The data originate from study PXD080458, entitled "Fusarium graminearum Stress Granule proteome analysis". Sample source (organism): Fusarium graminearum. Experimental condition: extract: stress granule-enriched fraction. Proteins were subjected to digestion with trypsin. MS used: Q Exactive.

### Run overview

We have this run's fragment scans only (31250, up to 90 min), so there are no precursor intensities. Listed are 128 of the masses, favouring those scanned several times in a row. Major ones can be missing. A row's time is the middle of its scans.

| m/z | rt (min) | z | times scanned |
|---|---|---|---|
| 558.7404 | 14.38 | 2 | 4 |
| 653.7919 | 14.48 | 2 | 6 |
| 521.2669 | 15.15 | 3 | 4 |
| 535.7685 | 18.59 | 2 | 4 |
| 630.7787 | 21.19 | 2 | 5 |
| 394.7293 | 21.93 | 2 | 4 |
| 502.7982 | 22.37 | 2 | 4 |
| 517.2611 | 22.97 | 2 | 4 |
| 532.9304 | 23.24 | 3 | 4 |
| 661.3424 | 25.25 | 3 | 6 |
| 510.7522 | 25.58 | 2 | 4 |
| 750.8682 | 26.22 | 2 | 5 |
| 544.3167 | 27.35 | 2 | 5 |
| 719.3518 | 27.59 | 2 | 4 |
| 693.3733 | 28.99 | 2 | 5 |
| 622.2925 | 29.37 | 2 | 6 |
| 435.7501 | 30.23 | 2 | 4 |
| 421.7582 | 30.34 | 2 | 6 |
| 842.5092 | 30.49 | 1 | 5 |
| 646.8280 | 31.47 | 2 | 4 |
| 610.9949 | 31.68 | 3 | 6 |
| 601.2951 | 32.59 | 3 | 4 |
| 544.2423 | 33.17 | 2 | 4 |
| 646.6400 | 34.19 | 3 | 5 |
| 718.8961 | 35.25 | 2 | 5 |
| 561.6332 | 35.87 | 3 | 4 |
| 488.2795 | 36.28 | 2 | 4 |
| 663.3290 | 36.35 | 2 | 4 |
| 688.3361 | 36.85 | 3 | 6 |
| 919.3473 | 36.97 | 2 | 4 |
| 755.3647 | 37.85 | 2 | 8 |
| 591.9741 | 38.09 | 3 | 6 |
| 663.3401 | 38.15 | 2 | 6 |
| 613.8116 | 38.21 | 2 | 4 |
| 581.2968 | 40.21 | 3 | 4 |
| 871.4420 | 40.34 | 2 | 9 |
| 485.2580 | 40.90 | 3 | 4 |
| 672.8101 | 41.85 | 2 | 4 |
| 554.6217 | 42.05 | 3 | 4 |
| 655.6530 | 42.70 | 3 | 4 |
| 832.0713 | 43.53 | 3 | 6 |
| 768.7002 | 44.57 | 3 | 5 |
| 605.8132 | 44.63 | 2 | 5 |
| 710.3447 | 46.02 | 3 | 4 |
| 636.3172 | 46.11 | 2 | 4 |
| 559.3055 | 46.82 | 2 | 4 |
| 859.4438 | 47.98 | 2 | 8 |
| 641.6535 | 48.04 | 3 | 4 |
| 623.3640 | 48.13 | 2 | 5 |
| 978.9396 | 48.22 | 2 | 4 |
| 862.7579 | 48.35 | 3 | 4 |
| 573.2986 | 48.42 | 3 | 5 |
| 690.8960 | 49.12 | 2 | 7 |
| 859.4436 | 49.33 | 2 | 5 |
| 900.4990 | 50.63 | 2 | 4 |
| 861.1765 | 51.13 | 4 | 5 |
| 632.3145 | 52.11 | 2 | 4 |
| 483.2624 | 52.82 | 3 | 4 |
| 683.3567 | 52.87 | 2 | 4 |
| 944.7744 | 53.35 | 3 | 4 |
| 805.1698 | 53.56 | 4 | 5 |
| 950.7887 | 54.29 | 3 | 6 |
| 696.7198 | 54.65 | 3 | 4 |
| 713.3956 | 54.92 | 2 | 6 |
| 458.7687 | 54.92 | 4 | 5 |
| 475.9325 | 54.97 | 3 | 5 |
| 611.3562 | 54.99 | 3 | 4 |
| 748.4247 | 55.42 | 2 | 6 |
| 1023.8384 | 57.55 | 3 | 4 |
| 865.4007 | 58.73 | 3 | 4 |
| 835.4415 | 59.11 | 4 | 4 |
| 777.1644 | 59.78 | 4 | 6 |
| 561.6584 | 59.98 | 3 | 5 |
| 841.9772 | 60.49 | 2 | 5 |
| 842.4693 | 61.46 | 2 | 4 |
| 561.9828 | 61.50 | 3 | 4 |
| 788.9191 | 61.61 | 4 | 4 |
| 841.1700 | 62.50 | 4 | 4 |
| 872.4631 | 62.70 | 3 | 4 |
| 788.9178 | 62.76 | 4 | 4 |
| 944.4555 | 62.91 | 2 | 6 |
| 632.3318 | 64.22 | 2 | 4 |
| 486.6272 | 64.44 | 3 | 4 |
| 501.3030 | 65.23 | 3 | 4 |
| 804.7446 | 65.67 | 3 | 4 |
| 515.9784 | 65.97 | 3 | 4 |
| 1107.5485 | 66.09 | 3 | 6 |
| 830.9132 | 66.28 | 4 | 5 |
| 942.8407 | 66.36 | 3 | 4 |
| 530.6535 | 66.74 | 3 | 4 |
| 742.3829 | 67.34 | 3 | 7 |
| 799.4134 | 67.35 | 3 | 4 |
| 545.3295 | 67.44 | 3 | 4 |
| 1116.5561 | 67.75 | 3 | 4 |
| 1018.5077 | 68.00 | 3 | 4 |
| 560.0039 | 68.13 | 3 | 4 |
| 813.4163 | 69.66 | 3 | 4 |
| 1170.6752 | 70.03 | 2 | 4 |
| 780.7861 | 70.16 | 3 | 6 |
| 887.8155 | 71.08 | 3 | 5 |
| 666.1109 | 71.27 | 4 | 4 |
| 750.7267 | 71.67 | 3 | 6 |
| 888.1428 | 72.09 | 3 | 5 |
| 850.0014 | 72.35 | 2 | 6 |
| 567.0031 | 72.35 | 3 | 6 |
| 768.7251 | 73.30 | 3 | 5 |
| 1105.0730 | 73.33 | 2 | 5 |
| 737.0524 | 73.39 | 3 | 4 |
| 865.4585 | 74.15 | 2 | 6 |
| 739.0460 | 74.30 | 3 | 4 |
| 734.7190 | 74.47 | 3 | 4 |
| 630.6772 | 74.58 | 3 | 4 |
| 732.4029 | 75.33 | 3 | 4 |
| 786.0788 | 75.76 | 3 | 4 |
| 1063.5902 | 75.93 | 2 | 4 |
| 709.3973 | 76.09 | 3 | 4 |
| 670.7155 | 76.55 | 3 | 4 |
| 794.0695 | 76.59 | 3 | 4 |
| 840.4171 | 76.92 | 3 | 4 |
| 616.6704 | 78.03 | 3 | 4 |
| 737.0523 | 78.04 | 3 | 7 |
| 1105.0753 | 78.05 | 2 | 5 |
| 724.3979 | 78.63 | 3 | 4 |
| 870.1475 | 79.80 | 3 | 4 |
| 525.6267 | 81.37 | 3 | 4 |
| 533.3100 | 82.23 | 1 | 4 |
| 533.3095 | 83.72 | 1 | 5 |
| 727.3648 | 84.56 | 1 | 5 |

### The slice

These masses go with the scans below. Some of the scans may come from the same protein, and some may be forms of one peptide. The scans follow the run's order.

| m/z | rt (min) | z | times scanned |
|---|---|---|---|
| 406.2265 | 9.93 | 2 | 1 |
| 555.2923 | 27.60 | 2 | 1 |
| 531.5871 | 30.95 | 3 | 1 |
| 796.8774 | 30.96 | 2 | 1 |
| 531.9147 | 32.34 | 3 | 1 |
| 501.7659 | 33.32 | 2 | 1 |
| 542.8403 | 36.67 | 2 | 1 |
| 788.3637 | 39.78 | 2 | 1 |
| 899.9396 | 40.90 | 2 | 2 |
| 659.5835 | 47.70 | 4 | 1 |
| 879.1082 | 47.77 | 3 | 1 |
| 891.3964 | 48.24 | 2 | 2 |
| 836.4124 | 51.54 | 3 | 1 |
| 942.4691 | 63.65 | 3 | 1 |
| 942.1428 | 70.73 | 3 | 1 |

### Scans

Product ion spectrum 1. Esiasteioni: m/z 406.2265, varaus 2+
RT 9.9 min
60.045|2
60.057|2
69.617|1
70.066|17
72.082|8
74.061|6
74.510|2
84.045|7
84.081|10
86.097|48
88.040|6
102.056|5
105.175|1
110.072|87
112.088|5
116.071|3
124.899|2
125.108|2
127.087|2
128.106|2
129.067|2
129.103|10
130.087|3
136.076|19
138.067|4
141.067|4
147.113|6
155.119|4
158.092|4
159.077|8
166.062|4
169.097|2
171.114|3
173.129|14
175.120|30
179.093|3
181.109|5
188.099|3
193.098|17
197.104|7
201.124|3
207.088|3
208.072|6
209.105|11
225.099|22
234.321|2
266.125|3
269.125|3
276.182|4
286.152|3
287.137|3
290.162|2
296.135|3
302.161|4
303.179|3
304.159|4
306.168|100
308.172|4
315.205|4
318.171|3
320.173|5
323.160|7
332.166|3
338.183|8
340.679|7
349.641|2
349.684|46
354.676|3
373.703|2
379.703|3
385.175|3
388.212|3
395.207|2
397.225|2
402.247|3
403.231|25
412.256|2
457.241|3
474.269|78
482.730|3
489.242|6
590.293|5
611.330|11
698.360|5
Identified fragments:
mz,ion
60.045,immonium S
72.082,immonium V
84.045,immonium E-H2O
86.097,immonium L/I
102.056,immonium E
110.072,immonium H
112.088,immonium R-NH3
158.092,y(1)-NH3+
171.114,AV internal
173.129,a(2)+
175.120,y(1)+
181.109,HA-CO internal
197.104,SH-CO internal
201.124,b(2)+
207.088,SH-H2O internal
209.105,HA internal
225.099,SH internal
286.152,y(2)-H2O+
287.137,y(2)-NH3+
296.135,SHA internal
304.159,y(2)+
306.168,y(5)++
308.172,HAV internal
320.173,b(3)-H2O+
338.183,b(3)+
340.679,y(6)-H2O++
349.684,y(6)++
395.207,SHAV internal
397.225,prec-H2O++
403.231,y(3)+
457.241,y(4)-NH3+
474.269,y(4)+
611.330,y(5)+
698.360,y(6)+
Best match: LSHAVER
Assignment confidence: confident
Source protein: nitric oxide dioxygenase (FUG_LOCUS72955, A0A2H3GE14, Gibberella zeae)

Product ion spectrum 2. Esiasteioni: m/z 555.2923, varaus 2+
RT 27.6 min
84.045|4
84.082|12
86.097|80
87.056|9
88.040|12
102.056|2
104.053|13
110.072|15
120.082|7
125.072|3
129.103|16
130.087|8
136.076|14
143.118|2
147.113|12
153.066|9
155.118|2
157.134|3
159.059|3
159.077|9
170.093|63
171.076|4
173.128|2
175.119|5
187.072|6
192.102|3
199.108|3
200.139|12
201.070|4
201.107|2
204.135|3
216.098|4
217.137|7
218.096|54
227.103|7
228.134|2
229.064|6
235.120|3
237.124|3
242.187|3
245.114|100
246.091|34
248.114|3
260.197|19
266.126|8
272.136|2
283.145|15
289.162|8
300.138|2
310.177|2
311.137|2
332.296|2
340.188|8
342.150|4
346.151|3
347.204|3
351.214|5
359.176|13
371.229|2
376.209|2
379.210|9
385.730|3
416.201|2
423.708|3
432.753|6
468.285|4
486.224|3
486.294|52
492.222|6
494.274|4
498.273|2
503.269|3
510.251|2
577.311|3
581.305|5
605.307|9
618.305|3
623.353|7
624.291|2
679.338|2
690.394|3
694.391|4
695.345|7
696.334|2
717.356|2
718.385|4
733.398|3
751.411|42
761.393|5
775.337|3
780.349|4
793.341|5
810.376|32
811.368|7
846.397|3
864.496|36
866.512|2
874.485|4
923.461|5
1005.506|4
Identified fragments:
mz,ion
84.045,immonium E-H2O
84.082,immonium K-NH3
86.097,immonium L/I
87.056,a(1)+
102.056,immonium E
104.053,immonium M
110.072,immonium H
129.103,y(1)-H2O+
130.087,y(1)-NH3+
147.113,y(1)+
199.108,PE-CO internal
218.096,a(2)+
227.103,PE internal
229.064,b(2)-NH3+
235.120,HP internal
242.187,y(2)-H2O+
246.091,b(2)+
260.197,y(2)+
266.126,GAH internal
340.188,PEL internal
342.150,b(3)-NH3+
359.176,b(3)+
371.229,y(3)-H2O+
376.209,y(7)++
379.210,LGAH internal
416.201,b(4)+
432.753,y(8)++
468.285,y(4)-H2O+
486.294,y(4)+
498.273,y(9)++
623.353,y(5)+
624.291,b(6)+
694.391,y(6)+
733.398,y(7)-H2O+
751.411,y(7)+
864.496,y(8)+
Best match: NMLGAHPELK
Assignment confidence: confident
Source protein: nitric oxide dioxygenase (FUG_LOCUS72955, A0A2H3GE14, Gibberella zeae)

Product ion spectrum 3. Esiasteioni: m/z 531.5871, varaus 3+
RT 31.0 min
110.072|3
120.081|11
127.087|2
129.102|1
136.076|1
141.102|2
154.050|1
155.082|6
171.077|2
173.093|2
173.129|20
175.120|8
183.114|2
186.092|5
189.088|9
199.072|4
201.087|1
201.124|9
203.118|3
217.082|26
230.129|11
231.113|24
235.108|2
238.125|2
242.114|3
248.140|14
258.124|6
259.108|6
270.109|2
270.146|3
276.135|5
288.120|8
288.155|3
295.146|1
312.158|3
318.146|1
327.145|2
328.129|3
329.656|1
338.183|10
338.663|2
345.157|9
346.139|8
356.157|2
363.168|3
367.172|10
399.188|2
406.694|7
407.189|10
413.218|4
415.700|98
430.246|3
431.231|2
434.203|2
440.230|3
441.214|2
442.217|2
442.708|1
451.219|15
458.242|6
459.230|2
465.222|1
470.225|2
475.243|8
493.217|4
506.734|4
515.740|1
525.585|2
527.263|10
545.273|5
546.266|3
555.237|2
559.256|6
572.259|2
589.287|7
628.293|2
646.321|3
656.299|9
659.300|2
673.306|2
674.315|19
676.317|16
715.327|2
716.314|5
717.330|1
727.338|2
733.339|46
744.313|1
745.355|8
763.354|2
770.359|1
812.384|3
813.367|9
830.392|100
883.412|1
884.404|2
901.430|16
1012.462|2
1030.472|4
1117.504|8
Identified fragments:
mz,ion
110.072,immonium H
120.081,immonium F
127.087,PG-CO internal
136.076,immonium Y
155.082,PG internal
173.093,EA-CO internal
173.129,SL-CO internal
175.120,y(1)+
183.114,SL-H2O internal
189.088,SE-CO internal
199.072,SE-H2O internal
201.087,EA internal
201.124,SL internal
217.082,SE internal
235.108,FS internal
238.125,y(3)++
242.114,PGS internal
248.140,a(2)+
258.124,b(2)-H2O+
259.108,b(2)-NH3+
270.109,SEA-H2O internal
270.146,SLS-H2O internal
276.135,b(2)+
288.120,SEA internal
288.155,SLS internal
295.146,y(4)++
329.656,y(5)-H2O++
338.183,y(2)+
338.663,y(5)++
345.157,b(3)-H2O+
346.139,b(3)-NH3+
356.157,PGSN internal
363.168,b(3)+
367.172,y(6)++
406.694,y(7)-H2O++
407.189,y(7)-NH3++
415.700,y(7)++
442.217,y(8)-H2O++
442.708,y(8)-NH3++
451.219,y(8)++
458.242,b(4)-H2O+
459.230,b(4)-NH3+
475.243,y(3)+
493.217,PGSNH internal
506.734,y(9)-H2O++
515.740,y(9)++
525.585,prec-H2O+++
545.273,b(5)-H2O+
559.256,y(10)++
572.259,y(4)-NH3+
589.287,y(4)+
628.293,b(12)++
674.315,b(6)-H2O+
676.317,y(5)+
715.327,y(6)-H2O+
716.314,y(6)-NH3+
733.339,y(6)+
745.355,b(7)-H2O+
812.384,y(7)-H2O+
813.367,y(7)-NH3+
830.392,y(7)+
883.412,y(8)-H2O+
884.404,y(8)-NH3+
901.430,y(8)+
1012.462,y(9)-H2O+
1030.472,y(9)+
1117.504,y(10)+
Best match: QFSLSEAPGSNHYR
Assignment confidence: confident
Source protein: nitric oxide dioxygenase (FUG_LOCUS72955, A0A2H3GE14, Gibberella zeae)

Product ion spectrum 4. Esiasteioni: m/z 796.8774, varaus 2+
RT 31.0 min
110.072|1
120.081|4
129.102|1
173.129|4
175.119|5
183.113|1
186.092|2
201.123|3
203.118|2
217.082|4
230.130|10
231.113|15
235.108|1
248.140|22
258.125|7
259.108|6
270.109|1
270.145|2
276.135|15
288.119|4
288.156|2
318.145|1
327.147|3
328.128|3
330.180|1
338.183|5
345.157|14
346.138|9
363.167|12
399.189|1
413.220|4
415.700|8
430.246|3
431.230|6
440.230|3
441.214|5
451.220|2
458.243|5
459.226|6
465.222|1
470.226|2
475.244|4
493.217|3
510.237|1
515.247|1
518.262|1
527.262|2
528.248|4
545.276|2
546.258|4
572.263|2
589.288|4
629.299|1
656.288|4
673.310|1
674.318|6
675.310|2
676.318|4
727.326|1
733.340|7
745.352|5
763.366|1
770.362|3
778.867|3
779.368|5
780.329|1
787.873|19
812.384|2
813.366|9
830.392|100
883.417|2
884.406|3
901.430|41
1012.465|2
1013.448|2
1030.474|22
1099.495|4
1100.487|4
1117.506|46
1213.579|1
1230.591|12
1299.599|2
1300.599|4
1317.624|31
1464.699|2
Same neutral mass as scan 3, at another charge and at about the same time. Shared peaks include scan 3's y(5)+, y(6)+, y(7)+, y(7)++, y(8)+, y(8)++, y(9)+ and y(10)+.
Identified fragments:
mz,ion
110.072,immonium H
120.081,immonium F
173.129,SL-CO internal
175.119,y(1)+
183.113,SL-H2O internal
201.123,SL internal
217.082,SE internal
235.108,FS internal
248.140,a(2)+
258.125,b(2)-H2O+
259.108,b(2)-NH3+
270.109,SEA-H2O internal
270.145,SLS-H2O internal
276.135,b(2)+
288.119,SEA internal
288.156,SLS internal
338.183,y(2)+
345.157,b(3)-H2O+
346.138,b(3)-NH3+
363.167,b(3)+
415.700,y(7)++
451.220,y(8)++
458.243,b(4)-H2O+
459.226,b(4)-NH3+
475.244,y(3)+
493.217,PGSNH internal
545.276,b(5)-H2O+
546.258,b(5)-NH3+
572.263,y(4)-NH3+
589.288,y(4)+
674.318,b(6)-H2O+
676.318,y(5)+
733.340,y(6)+
745.352,b(7)-H2O+
763.366,b(7)+
787.873,prec-H2O++
812.384,y(7)-H2O+
813.366,y(7)-NH3+
830.392,y(7)+
883.417,y(8)-H2O+
884.406,y(8)-NH3+
901.430,y(8)+
1012.465,y(9)-H2O+
1013.448,y(9)-NH3+
1030.474,y(9)+
1099.495,y(10)-H2O+
1117.506,y(10)+
1230.591,y(11)+
1300.599,y(12)-NH3+
1317.624,y(12)+
1464.699,y(13)+
Best match: QFSLSEAPGSNHYR
Assignment confidence: confident
Source protein: nitric oxide dioxygenase (FUG_LOCUS72955, A0A2H3GE14, Gibberella zeae)

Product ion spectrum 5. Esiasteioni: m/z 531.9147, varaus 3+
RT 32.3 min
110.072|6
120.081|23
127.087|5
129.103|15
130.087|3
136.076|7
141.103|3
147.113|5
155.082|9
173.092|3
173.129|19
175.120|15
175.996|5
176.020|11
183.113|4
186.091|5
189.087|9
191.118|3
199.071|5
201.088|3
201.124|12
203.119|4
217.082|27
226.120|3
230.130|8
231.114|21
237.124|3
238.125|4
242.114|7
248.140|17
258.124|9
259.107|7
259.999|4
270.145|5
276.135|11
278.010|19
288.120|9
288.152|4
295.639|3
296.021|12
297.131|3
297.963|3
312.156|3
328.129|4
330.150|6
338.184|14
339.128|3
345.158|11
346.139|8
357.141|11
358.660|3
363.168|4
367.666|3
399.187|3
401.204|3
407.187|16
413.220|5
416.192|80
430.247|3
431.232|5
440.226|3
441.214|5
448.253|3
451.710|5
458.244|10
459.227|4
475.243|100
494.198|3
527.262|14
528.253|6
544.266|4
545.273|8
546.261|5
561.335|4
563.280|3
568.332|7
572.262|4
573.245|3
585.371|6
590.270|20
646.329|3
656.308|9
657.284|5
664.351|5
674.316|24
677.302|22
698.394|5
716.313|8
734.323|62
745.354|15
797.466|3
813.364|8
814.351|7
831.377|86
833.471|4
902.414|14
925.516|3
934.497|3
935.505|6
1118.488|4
Relative to scan 4, the neutral mass is about 0.98 Da heavier. Recurring here: that scan's b(2)+, b(3)+, y(1)+, y(2)+ and y(3)+. Shifted by that mass, divided by the ion's charge: scan 4's y(4)+ to 590.270, y(5)+ to 677.302, y(6)+ to 734.323, y(7)+ to 831.377, y(7)++ to 416.192.
Identified fragments:
mz,ion
110.072,immonium H
120.081,immonium F
127.087,PG-CO internal
136.076,immonium Y
155.082,PG internal
173.092,EA-CO internal
173.129,SL-CO internal
175.120,y(1)+
183.113,SL-H2O internal
189.087,SE-CO internal
199.071,SE-H2O internal
201.088,EA internal
201.124,SL internal
217.082,SE internal
226.120,APG internal
238.125,y(3)++
242.114,PGS internal
248.140,a(2)+
258.124,b(2)-H2O+
259.107,b(2)-NH3+
276.135,b(2)+
288.120,SEA internal
295.639,y(4)++
330.150,y(5)-H2O++
338.184,y(2)+
345.158,b(3)-H2O+
346.139,b(3)-NH3+
357.141,PGSN(+0.98) internal
358.660,y(6)-H2O++
363.168,b(3)+
367.666,y(6)++
401.204,LSEA internal
407.187,y(7)-H2O++
416.192,y(7)++
451.710,y(8)++
458.244,b(4)-H2O+
459.227,b(4)-NH3+
475.243,y(3)+
494.198,PGSN(+0.98)H internal
545.273,b(5)-H2O+
546.261,b(5)-NH3+
563.280,b(5)+
572.262,y(4)-H2O+
573.245,y(4)-NH3+
590.270,y(4)+
674.316,b(6)-H2O+
677.302,y(5)+
716.313,y(6)-H2O+
734.323,y(6)+
745.354,b(7)-H2O+
813.364,y(7)-H2O+
814.351,y(7)-NH3+
831.377,y(7)+
902.414,y(8)+
1118.488,y(10)+
Best match: QFSLSEAPGSN(+0.98)HYR
Assignment confidence: confident
Source protein: nitric oxide dioxygenase (FUG_LOCUS72955, A0A2H3GE14, Gibberella zeae)

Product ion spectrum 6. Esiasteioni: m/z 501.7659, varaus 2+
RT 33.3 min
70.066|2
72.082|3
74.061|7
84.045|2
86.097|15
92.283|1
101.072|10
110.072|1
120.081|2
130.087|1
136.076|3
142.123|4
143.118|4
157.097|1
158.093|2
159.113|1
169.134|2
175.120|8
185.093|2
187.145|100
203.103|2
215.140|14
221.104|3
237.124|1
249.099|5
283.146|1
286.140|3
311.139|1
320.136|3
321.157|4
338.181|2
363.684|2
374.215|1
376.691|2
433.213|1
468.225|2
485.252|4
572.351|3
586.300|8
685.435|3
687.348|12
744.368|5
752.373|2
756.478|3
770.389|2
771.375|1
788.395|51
Identified fragments:
mz,ion
74.061,a(1)+
86.097,immonium L/I
120.081,immonium F
136.076,immonium Y
158.093,y(1)-NH3+
175.120,y(1)+
185.093,TT-H2O internal
187.145,a(2)+
203.103,TT internal
215.140,b(2)+
283.146,FY-CO internal
311.139,FY internal
321.157,y(2)-NH3+
338.181,y(2)+
468.225,y(3)-NH3+
485.252,y(3)+
586.300,y(4)+
687.348,y(5)+
770.389,y(6)-H2O+
771.375,y(6)-NH3+
788.395,y(6)+
Best match: TITTTFYR
Assignment confidence: confident
Source protein: nitric oxide dioxygenase (FUG_LOCUS72955, A0A2H3GE14, Gibberella zeae)

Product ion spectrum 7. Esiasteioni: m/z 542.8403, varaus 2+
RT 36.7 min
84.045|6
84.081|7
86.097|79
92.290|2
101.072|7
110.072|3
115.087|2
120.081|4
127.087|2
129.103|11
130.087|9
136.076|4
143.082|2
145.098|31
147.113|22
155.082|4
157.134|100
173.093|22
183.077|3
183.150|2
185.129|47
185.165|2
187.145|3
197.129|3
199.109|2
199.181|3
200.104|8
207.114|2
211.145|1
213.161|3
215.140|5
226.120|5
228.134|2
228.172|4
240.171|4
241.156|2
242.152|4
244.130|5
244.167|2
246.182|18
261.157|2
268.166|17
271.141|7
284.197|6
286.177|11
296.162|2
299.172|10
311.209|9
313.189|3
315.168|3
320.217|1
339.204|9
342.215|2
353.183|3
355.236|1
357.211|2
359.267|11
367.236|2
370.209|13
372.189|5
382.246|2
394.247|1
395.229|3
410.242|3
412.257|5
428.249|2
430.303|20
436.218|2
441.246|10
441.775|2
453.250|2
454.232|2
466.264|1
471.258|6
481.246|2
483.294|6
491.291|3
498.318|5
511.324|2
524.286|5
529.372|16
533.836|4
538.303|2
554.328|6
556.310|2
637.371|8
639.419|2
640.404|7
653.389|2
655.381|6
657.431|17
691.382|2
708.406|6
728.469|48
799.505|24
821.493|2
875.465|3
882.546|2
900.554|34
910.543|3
Identified fragments:
mz,ion
84.045,immonium Q-NH3
84.081,immonium K-NH3
86.097,immonium L/I
101.072,immonium Q
115.087,AA-CO internal
129.103,y(1)-H2O+
130.087,y(1)-NH3+
143.082,AA internal
145.098,TA-CO internal
147.113,y(1)+
155.082,TA-H2O internal
157.134,a(2)+
173.093,TA internal
185.129,b(2)+
185.165,IV-CO internal
187.145,LT-CO internal
197.129,LT-H2O internal
200.104,AQ internal
213.161,IV internal
215.140,LT internal
226.120,TAA-H2O internal
228.134,QV internal
228.172,y(2)-H2O+
244.130,TAA internal
246.182,y(2)+
268.166,b(3)-H2O+
271.141,AAQ internal
284.197,VAI internal
286.177,b(3)+
299.172,AQV internal
339.204,b(4)-H2O+
357.211,b(4)+
359.267,y(3)+
370.209,AAQV internal
372.189,TAAQ internal
410.242,b(5)-H2O+
412.257,QVAI internal
428.249,b(5)+
430.303,y(4)+
441.775,y(9)-H2O++
498.318,y(10)-H2O++
529.372,y(5)+
533.836,prec-H2O++
538.303,b(6)-H2O+
556.310,b(6)+
637.371,b(7)-H2O+
640.404,y(6)-NH3+
655.381,b(7)+
657.431,y(6)+
708.406,b(8)-H2O+
728.469,y(7)+
799.505,y(8)+
821.493,b(9)-H2O+
882.546,y(9)-H2O+
900.554,y(9)+
Best match: ALTAAQVAIVK
Assignment confidence: confident
Source protein: nitric oxide dioxygenase (FUG_LOCUS72955, A0A2H3GE14, Gibberella zeae)

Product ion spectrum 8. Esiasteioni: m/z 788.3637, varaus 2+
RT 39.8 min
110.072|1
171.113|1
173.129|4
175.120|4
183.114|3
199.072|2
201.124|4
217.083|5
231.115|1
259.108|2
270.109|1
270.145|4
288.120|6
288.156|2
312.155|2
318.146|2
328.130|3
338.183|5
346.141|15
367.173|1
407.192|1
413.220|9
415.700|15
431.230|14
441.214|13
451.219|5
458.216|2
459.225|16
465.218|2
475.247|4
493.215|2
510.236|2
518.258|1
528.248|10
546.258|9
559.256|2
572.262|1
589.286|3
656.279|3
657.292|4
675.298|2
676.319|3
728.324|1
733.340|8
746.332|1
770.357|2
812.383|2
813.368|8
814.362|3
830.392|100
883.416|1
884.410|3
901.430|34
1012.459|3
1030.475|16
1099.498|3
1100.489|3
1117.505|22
Relative to scan 3, the neutral mass is about 17.03 Da lighter. The peaks in common include scan 3's y(6)+, y(7)+, y(7)++, y(8)+, y(8)++, y(9)+, y(10)+ and y(10)++. Moved by the same mass: that scan's b(2)+ to 259.108, b(3)+ to 346.141.
Identified fragments:
mz,ion
110.072,immonium H
173.129,SL-CO internal
175.120,y(1)+
183.114,SL-H2O internal
199.072,SE-H2O internal
201.124,SL internal
217.083,SE internal
231.115,a(2)+
259.108,b(2)+
270.109,SEA-H2O internal
270.145,SLS-H2O internal
288.120,SEA internal
288.156,SLS internal
318.146,a(3)+
328.130,b(3)-H2O+
338.183,y(2)+
346.141,b(3)+
415.700,y(7)++
431.230,a(4)+
441.214,b(4)-H2O+
451.219,y(8)++
458.216,y(3)-NH3+
459.225,b(4)+
475.247,y(3)+
493.215,PGSNH internal
528.248,b(5)-H2O+
546.258,b(5)+
559.256,y(10)++
572.262,y(4)-NH3+
589.286,y(4)+
656.279,PGSNHY internal
657.292,b(6)-H2O+
675.298,b(6)+
676.319,y(5)+
728.324,b(7)-H2O+
733.340,y(6)+
746.332,b(7)+
812.383,y(7)-H2O+
813.368,y(7)-NH3+
830.392,y(7)+
883.416,y(8)-H2O+
884.410,y(8)-NH3+
901.430,y(8)+
1012.459,y(9)-H2O+
1030.475,y(9)+
1099.498,y(10)-H2O+
1100.489,y(10)-NH3+
1117.505,y(10)+
Best match: (-17.03)-QFSLSEAPGSNHYR
Assignment confidence: confident
Source protein: nitric oxide dioxygenase (FUG_LOCUS72955, A0A2H3GE14, Gibberella zeae)

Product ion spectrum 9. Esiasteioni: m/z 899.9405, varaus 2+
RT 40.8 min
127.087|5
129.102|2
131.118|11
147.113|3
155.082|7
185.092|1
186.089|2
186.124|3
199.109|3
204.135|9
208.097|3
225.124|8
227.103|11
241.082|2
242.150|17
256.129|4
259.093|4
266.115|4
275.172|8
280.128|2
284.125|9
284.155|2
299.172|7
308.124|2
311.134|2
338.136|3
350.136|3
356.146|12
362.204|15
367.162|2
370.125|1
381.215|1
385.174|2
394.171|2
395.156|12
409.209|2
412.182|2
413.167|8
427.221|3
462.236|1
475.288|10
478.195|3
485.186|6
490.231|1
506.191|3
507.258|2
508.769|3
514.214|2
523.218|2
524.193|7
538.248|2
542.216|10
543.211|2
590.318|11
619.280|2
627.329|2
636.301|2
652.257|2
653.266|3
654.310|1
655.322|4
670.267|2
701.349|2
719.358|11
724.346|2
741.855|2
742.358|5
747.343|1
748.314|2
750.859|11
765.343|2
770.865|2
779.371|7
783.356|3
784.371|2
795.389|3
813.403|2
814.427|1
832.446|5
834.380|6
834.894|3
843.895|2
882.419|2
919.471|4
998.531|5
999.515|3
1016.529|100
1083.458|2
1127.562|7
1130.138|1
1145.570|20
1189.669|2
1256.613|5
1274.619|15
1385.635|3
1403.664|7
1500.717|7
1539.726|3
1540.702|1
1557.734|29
Identified fragments:
mz,ion
127.087,GP-CO internal
129.102,y(1)-H2O+
147.113,y(1)+
155.082,GP internal
185.092,PS internal
186.089,QG internal
186.124,y(2)-H2O+
199.109,PE-CO internal
204.135,y(2)+
225.124,b(2)-NH3+
227.103,PE internal
241.082,EE-H2O internal
242.150,b(2)+
259.093,EE internal
266.115,GPE-H2O internal
275.172,y(3)+
284.125,GPE internal
299.172,b(3)+
338.136,PEE-H2O internal
356.146,PEE internal
362.204,y(4)+
412.182,QGPE internal
413.167,GPEE internal
427.221,EPSL internal
475.288,y(5)+
485.186,PEEE internal
507.258,b(5)-H2O+
508.769,y(10)++
590.318,y(6)+
636.301,b(6)-H2O+
654.310,b(6)+
701.349,y(7)-H2O+
719.358,y(7)+
741.855,y(14)-H2O++
750.859,y(14)++
765.343,b(7)-H2O+
770.865,y(15)-NH3++
779.371,y(15)++
783.356,b(7)+
814.427,y(8)-H2O+
832.446,y(8)+
834.894,y(16)-NH3++
919.471,y(9)+
1016.529,y(10)+
1127.562,y(11)-H2O+
1145.570,y(11)+
1256.613,y(12)-H2O+
1274.619,y(12)+
1385.635,y(13)-H2O+
1403.664,y(13)+
1500.717,y(14)+
1539.726,y(15)-H2O+
1540.702,y(15)-NH3+
1557.734,y(15)+
Best match: LQGPEEEPSLEDLSAGK
Assignment confidence: confident
Source protein: nitric oxide dioxygenase (FUG_LOCUS72955, A0A2H3GE14, Gibberella zeae)

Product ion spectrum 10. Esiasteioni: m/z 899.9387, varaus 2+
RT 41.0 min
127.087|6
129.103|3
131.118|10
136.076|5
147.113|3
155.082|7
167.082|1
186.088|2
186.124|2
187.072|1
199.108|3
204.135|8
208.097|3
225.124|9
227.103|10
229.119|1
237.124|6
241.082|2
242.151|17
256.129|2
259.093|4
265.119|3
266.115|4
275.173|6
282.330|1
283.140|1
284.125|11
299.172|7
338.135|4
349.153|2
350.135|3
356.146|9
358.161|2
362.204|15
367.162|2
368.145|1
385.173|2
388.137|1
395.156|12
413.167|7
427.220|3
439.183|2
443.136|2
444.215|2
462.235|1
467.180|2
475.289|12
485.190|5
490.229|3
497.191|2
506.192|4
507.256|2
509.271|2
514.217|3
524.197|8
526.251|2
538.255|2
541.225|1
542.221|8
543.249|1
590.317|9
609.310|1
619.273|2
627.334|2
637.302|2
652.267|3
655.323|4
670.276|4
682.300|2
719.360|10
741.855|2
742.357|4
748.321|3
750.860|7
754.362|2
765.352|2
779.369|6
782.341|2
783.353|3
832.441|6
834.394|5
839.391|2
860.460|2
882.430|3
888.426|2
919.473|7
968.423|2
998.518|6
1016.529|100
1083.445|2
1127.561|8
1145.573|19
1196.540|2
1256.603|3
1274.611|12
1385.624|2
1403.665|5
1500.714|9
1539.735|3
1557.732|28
Same precursor as scan 9 and at about the same time. The peaks in common include that scan's y(10)+, y(11)+, y(12)+, y(13)+, y(14)+, y(14)++, y(15)+ and y(15)++.
Identified fragments:
mz,ion
127.087,GP-CO internal
129.103,y(1)-H2O+
147.113,y(1)+
155.082,GP internal
186.088,QG internal
186.124,y(2)-H2O+
199.108,PE-CO internal
204.135,y(2)+
225.124,b(2)-NH3+
227.103,PE internal
229.119,DL internal
241.082,EE-H2O internal
242.151,b(2)+
259.093,EE internal
266.115,GPE-H2O internal
275.173,y(3)+
283.140,QGP internal
284.125,GPE internal
299.172,b(3)+
338.135,PEE-H2O internal
356.146,PEE internal
358.161,LED internal
362.204,y(4)+
388.137,EEE internal
413.167,GPEE internal
427.220,EPSL internal
475.289,y(5)+
485.190,PEEE internal
507.256,b(5)-H2O+
590.317,y(6)+
719.360,y(7)+
741.855,y(14)-H2O++
750.860,y(14)++
779.369,y(15)++
783.353,b(7)+
832.441,y(8)+
834.394,y(16)-H2O++
919.473,y(9)+
998.518,y(10)-H2O+
1016.529,y(10)+
1127.561,y(11)-H2O+
1145.573,y(11)+
1256.603,y(12)-H2O+
1274.611,y(12)+
1403.665,y(13)+
1500.714,y(14)+
1539.735,y(15)-H2O+
1557.732,y(15)+
Best match: LQGPEEEPSLEDLSAGK
Assignment confidence: confident
Source protein: nitric oxide dioxygenase (FUG_LOCUS72955, A0A2H3GE14, Gibberella zeae)

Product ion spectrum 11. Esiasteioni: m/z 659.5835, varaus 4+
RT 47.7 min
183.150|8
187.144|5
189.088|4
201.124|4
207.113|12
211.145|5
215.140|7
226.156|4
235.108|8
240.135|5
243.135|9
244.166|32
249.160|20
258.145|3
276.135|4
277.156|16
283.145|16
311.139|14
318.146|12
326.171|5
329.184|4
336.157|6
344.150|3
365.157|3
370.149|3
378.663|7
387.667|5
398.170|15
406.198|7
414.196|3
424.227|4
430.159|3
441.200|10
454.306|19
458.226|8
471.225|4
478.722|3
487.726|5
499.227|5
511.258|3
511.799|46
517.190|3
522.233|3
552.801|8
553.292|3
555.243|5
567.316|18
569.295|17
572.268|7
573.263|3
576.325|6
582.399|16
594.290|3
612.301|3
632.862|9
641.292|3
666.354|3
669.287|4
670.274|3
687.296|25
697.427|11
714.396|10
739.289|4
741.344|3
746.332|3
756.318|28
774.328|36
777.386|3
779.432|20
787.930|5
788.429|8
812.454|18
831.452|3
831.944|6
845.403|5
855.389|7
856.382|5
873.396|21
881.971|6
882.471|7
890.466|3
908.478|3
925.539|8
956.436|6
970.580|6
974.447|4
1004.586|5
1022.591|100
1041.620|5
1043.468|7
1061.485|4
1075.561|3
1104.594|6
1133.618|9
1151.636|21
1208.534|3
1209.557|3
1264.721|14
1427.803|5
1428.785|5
Identified fragments:
mz,ion
183.150,PL-CO internal
189.088,TS internal
201.124,VT internal
207.113,SF-CO internal
211.145,PL internal
215.140,LE-CO internal
226.156,y(2)-H2O+
235.108,SF internal
240.135,b(2)-H2O+
243.135,LE internal
244.166,y(2)+
249.160,YL-CO internal
258.145,b(2)+
277.156,YL internal
283.145,FY-CO internal
311.139,FY internal
318.146,TSF-H2O internal
326.171,PLD internal
329.184,b(3)+
336.157,TSF internal
344.150,b(6)++
378.663,b(7)-H2O++
387.667,b(7)++
398.170,SFY internal
406.198,YLE internal
424.227,FYL internal
430.159,AEND internal
441.200,b(4)-NH3+
454.306,y(4)+
458.226,b(4)+
478.722,b(9)-H2O++
487.726,b(9)++
511.258,SFYL internal
511.799,y(9)++
522.233,b(10)-H2O++
555.243,b(5)-NH3+
567.316,y(10)-H2O++
569.295,PLDDK internal
572.268,b(5)+
576.325,y(10)++
582.399,y(5)+
632.862,y(11)++
669.287,b(6)-H2O+
670.274,b(6)-NH3+
687.296,b(6)+
697.427,y(6)+
714.396,y(12)++
746.332,a(7)+
756.318,b(7)-H2O+
774.328,b(7)+
787.930,y(13)++
788.429,y(13)++ iso1
812.454,y(7)+
831.452,y(14)++
845.403,a(8)+
855.389,b(8)-H2O+
873.396,b(8)+
881.971,y(15)++
882.471,y(15)++ iso1
925.539,y(8)+
956.436,b(9)-H2O+
974.447,b(9)+
1004.586,y(9)-H2O+
1022.591,y(9)+
1043.468,b(10)-H2O+
1061.485,b(10)+
1133.618,y(10)-H2O+
1151.636,y(10)+
1264.721,y(11)+
Best match: KEAENDSVTSFYLEPLDDKPLPK
Assignment confidence: confident
Source protein: nitric oxide dioxygenase (FUG_LOCUS72955, A0A2H3GE14, Gibberella zeae)

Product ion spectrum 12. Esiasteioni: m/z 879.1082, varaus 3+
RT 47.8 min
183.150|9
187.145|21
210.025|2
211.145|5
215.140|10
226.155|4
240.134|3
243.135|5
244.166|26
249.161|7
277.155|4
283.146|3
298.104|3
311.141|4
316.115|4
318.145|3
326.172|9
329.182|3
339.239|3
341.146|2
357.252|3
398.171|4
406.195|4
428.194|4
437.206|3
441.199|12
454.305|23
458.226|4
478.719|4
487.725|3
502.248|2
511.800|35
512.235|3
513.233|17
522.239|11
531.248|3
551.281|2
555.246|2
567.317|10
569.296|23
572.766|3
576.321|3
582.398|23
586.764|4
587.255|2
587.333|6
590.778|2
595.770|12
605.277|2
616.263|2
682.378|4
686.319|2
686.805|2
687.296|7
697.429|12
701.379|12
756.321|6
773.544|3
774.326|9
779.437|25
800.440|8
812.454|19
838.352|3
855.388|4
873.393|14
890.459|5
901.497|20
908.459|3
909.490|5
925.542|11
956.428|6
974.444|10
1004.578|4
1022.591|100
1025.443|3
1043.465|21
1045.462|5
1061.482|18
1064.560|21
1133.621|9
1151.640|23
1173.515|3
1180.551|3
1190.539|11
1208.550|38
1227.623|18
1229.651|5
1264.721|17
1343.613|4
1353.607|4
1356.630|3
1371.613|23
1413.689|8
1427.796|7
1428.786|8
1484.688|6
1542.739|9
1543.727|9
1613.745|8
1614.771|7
The same neutral mass as scan 11, at another charge and at about the same time. Recurring here: scan 11's y(6)+, y(7)+, y(8)+, y(9)+, y(9)++, y(10)+, y(10)++ and y(11)+.
Identified fragments:
mz,ion
183.150,PL-CO internal
211.145,PL internal
215.140,LE-CO internal
226.155,y(2)-H2O+
240.134,b(2)-H2O+
243.135,LE internal
244.166,y(2)+
249.161,YL-CO internal
277.155,YL internal
283.146,FY-CO internal
311.141,FY internal
326.172,PLD internal
329.182,b(3)+
339.239,y(3)-H2O+
357.252,y(3)+
398.171,SFY internal
428.194,b(8)-H2O++
437.206,b(8)++
441.199,b(4)-NH3+
454.305,y(4)+
458.226,b(4)+
478.719,b(9)-H2O++
487.725,b(9)++
511.800,y(9)++
522.239,b(10)-H2O++
531.248,b(10)++
555.246,b(5)-NH3+
567.317,y(10)-H2O++
569.296,PLDDK internal
576.321,y(10)++
582.398,y(5)+
595.770,b(11)-H2O++
686.319,b(12)++
687.296,b(6)+
697.429,y(6)+
756.321,b(7)-H2O+
774.326,b(7)+
812.454,y(7)+
855.388,b(8)-H2O+
873.393,b(8)+
925.542,y(8)+
956.428,b(9)-H2O+
974.444,b(9)+
1004.578,y(9)-H2O+
1022.591,y(9)+
1043.465,b(10)-H2O+
1061.482,b(10)+
1133.621,y(10)-H2O+
1151.640,y(10)+
1180.551,a(11)+
1190.539,b(11)-H2O+
1208.550,b(11)+
1264.721,y(11)+
1343.613,a(12)+
1353.607,b(12)-H2O+
1371.613,b(12)+
1427.796,y(12)+
1484.688,b(13)+
1613.745,b(14)+
Best match: KEAENDSVTSFYLEPLDDKPLPK
Assignment confidence: confident
Source protein: nitric oxide dioxygenase (FUG_LOCUS72955, A0A2H3GE14, Gibberella zeae)

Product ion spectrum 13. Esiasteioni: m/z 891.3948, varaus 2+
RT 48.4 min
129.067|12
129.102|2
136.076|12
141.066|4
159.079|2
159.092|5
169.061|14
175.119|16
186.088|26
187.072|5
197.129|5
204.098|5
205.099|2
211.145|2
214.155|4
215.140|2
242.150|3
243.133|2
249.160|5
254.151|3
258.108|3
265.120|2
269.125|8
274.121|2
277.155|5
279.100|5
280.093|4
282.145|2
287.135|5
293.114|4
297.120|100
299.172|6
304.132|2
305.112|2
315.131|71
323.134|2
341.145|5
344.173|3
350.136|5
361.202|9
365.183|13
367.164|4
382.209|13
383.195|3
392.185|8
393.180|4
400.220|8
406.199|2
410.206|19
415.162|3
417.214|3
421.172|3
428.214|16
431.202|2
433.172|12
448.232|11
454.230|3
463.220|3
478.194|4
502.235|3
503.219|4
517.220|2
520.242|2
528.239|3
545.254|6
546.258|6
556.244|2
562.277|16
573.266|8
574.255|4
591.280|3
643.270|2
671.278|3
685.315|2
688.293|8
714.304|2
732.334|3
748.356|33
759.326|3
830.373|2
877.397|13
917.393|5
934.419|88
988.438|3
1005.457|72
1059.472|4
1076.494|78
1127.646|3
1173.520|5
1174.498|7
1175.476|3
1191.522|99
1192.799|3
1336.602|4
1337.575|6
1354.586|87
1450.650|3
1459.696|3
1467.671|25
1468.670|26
Identified fragments:
mz,ion
129.067,AG internal
136.076,immonium Y
159.079,a(2)+
159.092,immonium W
169.061,b(2)-H2O+
175.119,y(1)+
186.088,GQ internal
187.072,b(2)+
214.155,QL-CO internal
242.150,QL internal
249.160,LY-CO internal
258.108,DAA internal
274.121,SW internal
277.155,LY internal
279.100,YD internal
287.135,a(3)+
297.120,b(3)-H2O+
299.172,GQL internal
315.131,b(3)+
344.173,y(2)-NH3+
350.136,YDA internal
361.202,y(2)+
392.185,LYD internal
400.220,a(4)+
410.206,b(4)-H2O+
421.172,YDAA internal
428.214,b(4)+
431.202,y(3)-NH3+
448.232,y(3)+
463.220,LYDA internal
520.242,QLYD internal
545.254,y(4)-NH3+
562.277,y(4)+
573.266,b(5)-H2O+
574.255,b(5)-NH3+
591.280,b(5)+
688.293,b(6)-H2O+
748.356,y(5)+
759.326,b(7)-H2O+
830.373,b(8)-H2O+
877.397,y(6)+
917.393,y(7)-NH3+
934.419,y(7)+
988.438,y(8)-NH3+
1005.457,y(8)+
1059.472,y(9)-NH3+
1076.494,y(9)+
1173.520,y(10)-H2O+
1174.498,y(10)-NH3+
1191.522,y(10)+
1354.586,y(11)+
1450.650,y(12)-NH3+
1467.671,y(12)+
1468.670,y(12)+ iso1
Best match: EGQLYDAAGEWNSWR
Assignment confidence: confident
Source protein: nitric oxide dioxygenase (FUG_LOCUS72955, A0A2H3GE14, Gibberella zeae)

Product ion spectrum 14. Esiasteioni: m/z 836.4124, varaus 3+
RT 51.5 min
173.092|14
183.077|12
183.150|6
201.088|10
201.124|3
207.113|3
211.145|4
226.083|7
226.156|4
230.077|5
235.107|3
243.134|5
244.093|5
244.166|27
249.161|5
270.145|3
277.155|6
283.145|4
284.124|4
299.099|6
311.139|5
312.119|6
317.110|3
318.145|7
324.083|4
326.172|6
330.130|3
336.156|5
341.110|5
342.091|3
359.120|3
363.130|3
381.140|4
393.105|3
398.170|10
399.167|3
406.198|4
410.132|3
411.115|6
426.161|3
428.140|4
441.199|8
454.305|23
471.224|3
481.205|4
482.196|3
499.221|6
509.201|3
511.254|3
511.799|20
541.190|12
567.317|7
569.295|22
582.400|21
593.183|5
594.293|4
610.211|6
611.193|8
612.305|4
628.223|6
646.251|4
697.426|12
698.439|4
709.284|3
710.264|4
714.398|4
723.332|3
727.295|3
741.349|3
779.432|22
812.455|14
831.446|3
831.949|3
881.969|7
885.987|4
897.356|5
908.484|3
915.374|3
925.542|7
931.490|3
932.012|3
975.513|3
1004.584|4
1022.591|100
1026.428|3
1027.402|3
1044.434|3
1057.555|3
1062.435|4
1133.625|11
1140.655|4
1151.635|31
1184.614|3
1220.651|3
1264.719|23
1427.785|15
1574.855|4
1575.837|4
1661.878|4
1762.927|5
Relative to scan 12, this peptide measures about 128.09 Da lighter. Shared peaks include scan 12's y(6)+, y(7)+, y(8)+, y(9)+, y(9)++, y(10)+, y(11)+ and y(12)+. Moved by the same mass: scan 12's b(3)+ to 201.088 (b(2)+ here), b(4)+ to 330.130 (b(3)+ here).
Identified fragments:
mz,ion
173.092,a(2)+
183.077,b(2)-H2O+
183.150,PL-CO internal
201.088,b(2)+
201.124,VT internal
207.113,SF-CO internal
211.145,PL internal
226.083,EN-H2O internal
226.156,y(2)-H2O+
230.077,ND internal
235.107,SF internal
243.134,LE internal
244.093,EN internal
244.166,y(2)+
249.161,YL-CO internal
277.155,YL internal
283.145,FY-CO internal
299.099,NDS-H2O internal
311.139,FY internal
312.119,b(3)-H2O+
317.110,NDS internal
318.145,TSF-H2O internal
326.172,PLD internal
330.130,b(3)+
336.156,TSF internal
341.110,END-H2O internal
359.120,END internal
398.170,SFY internal
406.198,YLE internal
426.161,b(4)-H2O+
441.199,PLDD internal
454.305,y(4)+
499.221,TSFY internal
511.254,SFYL internal
511.799,y(9)++
541.190,b(5)-H2O+
567.317,y(10)-H2O++
569.295,PLDDK internal
582.400,y(5)+
628.223,b(6)-H2O+
697.426,y(6)+
714.398,y(12)++
727.295,b(7)-H2O+
812.455,y(7)+
831.446,y(14)++
831.949,y(14)++ iso1
881.969,y(15)++
915.374,b(9)-H2O+
925.542,y(8)+
1004.584,y(9)-H2O+
1022.591,y(9)+
1062.435,b(10)-H2O+
1133.625,y(10)-H2O+
1151.635,y(10)+
1264.719,y(11)+
1427.785,y(12)+
1574.855,y(13)+
1661.878,y(14)+
1762.927,y(15)+
Best match: EAENDSVTSFYLEPLDDKPLPK
Assignment confidence: confident
Source protein: nitric oxide dioxygenase (FUG_LOCUS72955, A0A2H3GE14, Gibberella zeae)

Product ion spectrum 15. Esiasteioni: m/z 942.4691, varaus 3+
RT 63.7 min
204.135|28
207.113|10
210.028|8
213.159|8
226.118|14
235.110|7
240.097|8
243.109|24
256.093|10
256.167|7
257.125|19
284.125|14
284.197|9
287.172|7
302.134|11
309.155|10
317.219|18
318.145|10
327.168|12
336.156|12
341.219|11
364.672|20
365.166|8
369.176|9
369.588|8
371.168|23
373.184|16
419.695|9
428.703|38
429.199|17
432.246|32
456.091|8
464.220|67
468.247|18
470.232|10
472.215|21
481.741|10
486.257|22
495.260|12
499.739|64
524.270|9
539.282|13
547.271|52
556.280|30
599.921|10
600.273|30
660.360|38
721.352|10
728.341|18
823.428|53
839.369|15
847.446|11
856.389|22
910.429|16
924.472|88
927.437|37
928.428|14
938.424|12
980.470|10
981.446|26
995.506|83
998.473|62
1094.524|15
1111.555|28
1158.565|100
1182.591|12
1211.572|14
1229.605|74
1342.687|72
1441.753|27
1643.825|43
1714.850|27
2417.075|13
Identified fragments:
mz,ion
204.135,y(2)+
207.113,AY-CO internal
213.159,VL internal
235.110,AY internal
243.109,b(2)+
256.167,AAL internal
257.125,QQ internal
284.125,N(+0.98)SV-H2O internal
284.197,VLA internal
302.134,N(+0.98)SV internal
317.219,y(3)+
318.145,YAT-H2O internal
336.156,YAT internal
371.168,b(3)+
432.246,y(4)+
472.215,b(4)+
547.271,y(5)+
600.273,b(6)+
660.360,y(6)+
728.341,b(7)+
823.428,y(7)+
839.369,b(8)-NH3+
856.389,b(8)+
924.472,y(8)+
927.437,b(9)+
980.470,b(10)-H2O+
981.446,b(10)-NH3+
995.506,y(9)+
998.473,b(10)+
1094.524,b(11)-NH3+
1111.555,b(11)+
1158.565,y(10)+
1182.591,b(12)+
1229.605,y(11)+
1342.687,y(12)+
1441.753,y(13)+
1643.825,y(15)+
1714.850,y(16)+
Best match: NQQTGAQQAALAN(+0.98)SVLAYATYIDDLGK
Assignment confidence: fairly confident
Source protein: nitric oxide dioxygenase (FUG_LOCUS72955, A0A2H3GE14, Gibberella zeae)

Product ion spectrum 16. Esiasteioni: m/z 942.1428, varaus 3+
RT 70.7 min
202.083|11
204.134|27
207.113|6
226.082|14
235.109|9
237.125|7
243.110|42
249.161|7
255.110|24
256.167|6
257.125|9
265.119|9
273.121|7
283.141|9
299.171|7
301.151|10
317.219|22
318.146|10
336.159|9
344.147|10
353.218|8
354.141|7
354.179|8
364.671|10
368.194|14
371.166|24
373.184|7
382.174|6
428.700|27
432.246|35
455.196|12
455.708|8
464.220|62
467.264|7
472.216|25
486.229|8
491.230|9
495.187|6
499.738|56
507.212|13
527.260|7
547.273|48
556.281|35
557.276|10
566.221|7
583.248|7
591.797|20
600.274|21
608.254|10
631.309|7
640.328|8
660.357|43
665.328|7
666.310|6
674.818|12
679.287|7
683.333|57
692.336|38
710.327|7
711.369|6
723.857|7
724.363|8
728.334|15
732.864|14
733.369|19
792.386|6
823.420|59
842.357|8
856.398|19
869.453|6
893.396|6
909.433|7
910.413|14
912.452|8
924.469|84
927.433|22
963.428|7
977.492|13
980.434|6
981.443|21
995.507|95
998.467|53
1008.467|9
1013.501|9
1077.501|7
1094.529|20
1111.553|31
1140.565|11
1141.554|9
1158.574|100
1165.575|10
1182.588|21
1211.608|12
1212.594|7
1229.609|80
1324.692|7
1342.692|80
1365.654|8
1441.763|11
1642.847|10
Against scan 15, the neutral mass is about 0.98 Da lighter. Recurring here: that scan's y(6)+, y(7)+, y(8)+, y(9)+, y(10)+, y(11)+, y(12)+ and y(13)+. Moved by the same mass: scan 15's y(15)+ to 1642.847.
Identified fragments:
mz,ion
202.083,NS internal
204.134,y(2)+
207.113,AY-CO internal
226.082,b(2)-NH3+
235.109,AY internal
237.125,TY-CO internal
243.110,b(2)+
255.110,ANS-H2O internal
256.167,AAL internal
257.125,QQ internal
265.119,TY internal
273.121,ANS internal
283.141,NSV-H2O internal
299.171,LAN internal
301.151,NSV internal
317.219,y(3)+
318.146,YAT-H2O internal
336.159,YAT internal
344.147,IDD internal
354.141,b(3)-NH3+
371.166,b(3)+
432.246,y(4)+
472.216,b(4)+
507.212,YIDD internal
547.273,y(5)+
583.248,b(6)-NH3+
600.274,b(6)+
660.357,y(6)+
710.327,b(7)-H2O+
728.334,b(7)+
823.420,y(7)+
856.398,b(8)+
924.469,y(8)+
927.433,b(9)+
977.492,y(9)-H2O+
981.443,b(10)-NH3+
995.507,y(9)+
998.467,b(10)+
1094.529,b(11)-NH3+
1111.553,b(11)+
1140.565,y(10)-H2O+
1141.554,y(10)-NH3+
1158.574,y(10)+
1182.588,b(12)+
1229.609,y(11)+
1324.692,y(12)-H2O+
1342.692,y(12)+
1365.654,b(14)-H2O+
1441.763,y(13)+
1642.847,y(15)+
Best match: NQQTGAQQAALANSVLAYATYIDDLGK
Assignment confidence: confident
Source protein: nitric oxide dioxygenase (FUG_LOCUS72955, A0A2H3GE14, Gibberella zeae)

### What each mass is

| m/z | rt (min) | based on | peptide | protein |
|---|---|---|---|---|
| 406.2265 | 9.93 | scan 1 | LSHAVER | nitric oxide dioxygenase (A0A2H3GE14) |
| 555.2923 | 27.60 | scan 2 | NMLGAHPELK | nitric oxide dioxygenase (A0A2H3GE14) |
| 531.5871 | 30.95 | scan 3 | QFSLSEAPGSNHYR | nitric oxide dioxygenase (A0A2H3GE14) |
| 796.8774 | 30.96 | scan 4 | QFSLSEAPGSNHYR | nitric oxide dioxygenase (A0A2H3GE14) |
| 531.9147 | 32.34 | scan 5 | QFSLSEAPGSN(+0.98)HYR | nitric oxide dioxygenase (A0A2H3GE14) |
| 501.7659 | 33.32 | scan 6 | TITTTFYR | nitric oxide dioxygenase (A0A2H3GE14) |
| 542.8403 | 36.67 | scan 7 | ALTAAQVAIVK | nitric oxide dioxygenase (A0A2H3GE14) |
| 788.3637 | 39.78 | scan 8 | (-17.03)-QFSLSEAPGSNHYR | nitric oxide dioxygenase (A0A2H3GE14) |
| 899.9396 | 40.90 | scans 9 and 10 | LQGPEEEPSLEDLSAGK | nitric oxide dioxygenase (A0A2H3GE14) |
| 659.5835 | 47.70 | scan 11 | KEAENDSVTSFYLEPLDDKPLPK | nitric oxide dioxygenase (A0A2H3GE14) |
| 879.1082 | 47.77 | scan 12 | KEAENDSVTSFYLEPLDDKPLPK | nitric oxide dioxygenase (A0A2H3GE14) |
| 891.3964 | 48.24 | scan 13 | EGQLYDAAGEWNSWR | nitric oxide dioxygenase (A0A2H3GE14) |
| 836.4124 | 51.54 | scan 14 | EAENDSVTSFYLEPLDDKPLPK | nitric oxide dioxygenase (A0A2H3GE14) |
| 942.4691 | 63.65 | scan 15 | NQQTGAQQAALAN(+0.98)SVLAYATYIDDLGK | nitric oxide dioxygenase (A0A2H3GE14) |
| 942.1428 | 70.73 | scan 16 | NQQTGAQQAALANSVLAYATYIDDLGK | nitric oxide dioxygenase (A0A2H3GE14) |

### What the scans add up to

- Scans 1, 2, 3, 4, 5, 6, 7, 8, 9, 10, 11, 12, 13, 14, 15 and 16: 10 peptides of nitric oxide dioxygenase (FUG_LOCUS72955, A0A2H3GE14, Gibberella zeae). These scans cover residues 2-12, 24-41, 48-81, 138-152, 159-181, 205-218 and 223-239 of its 415 residues.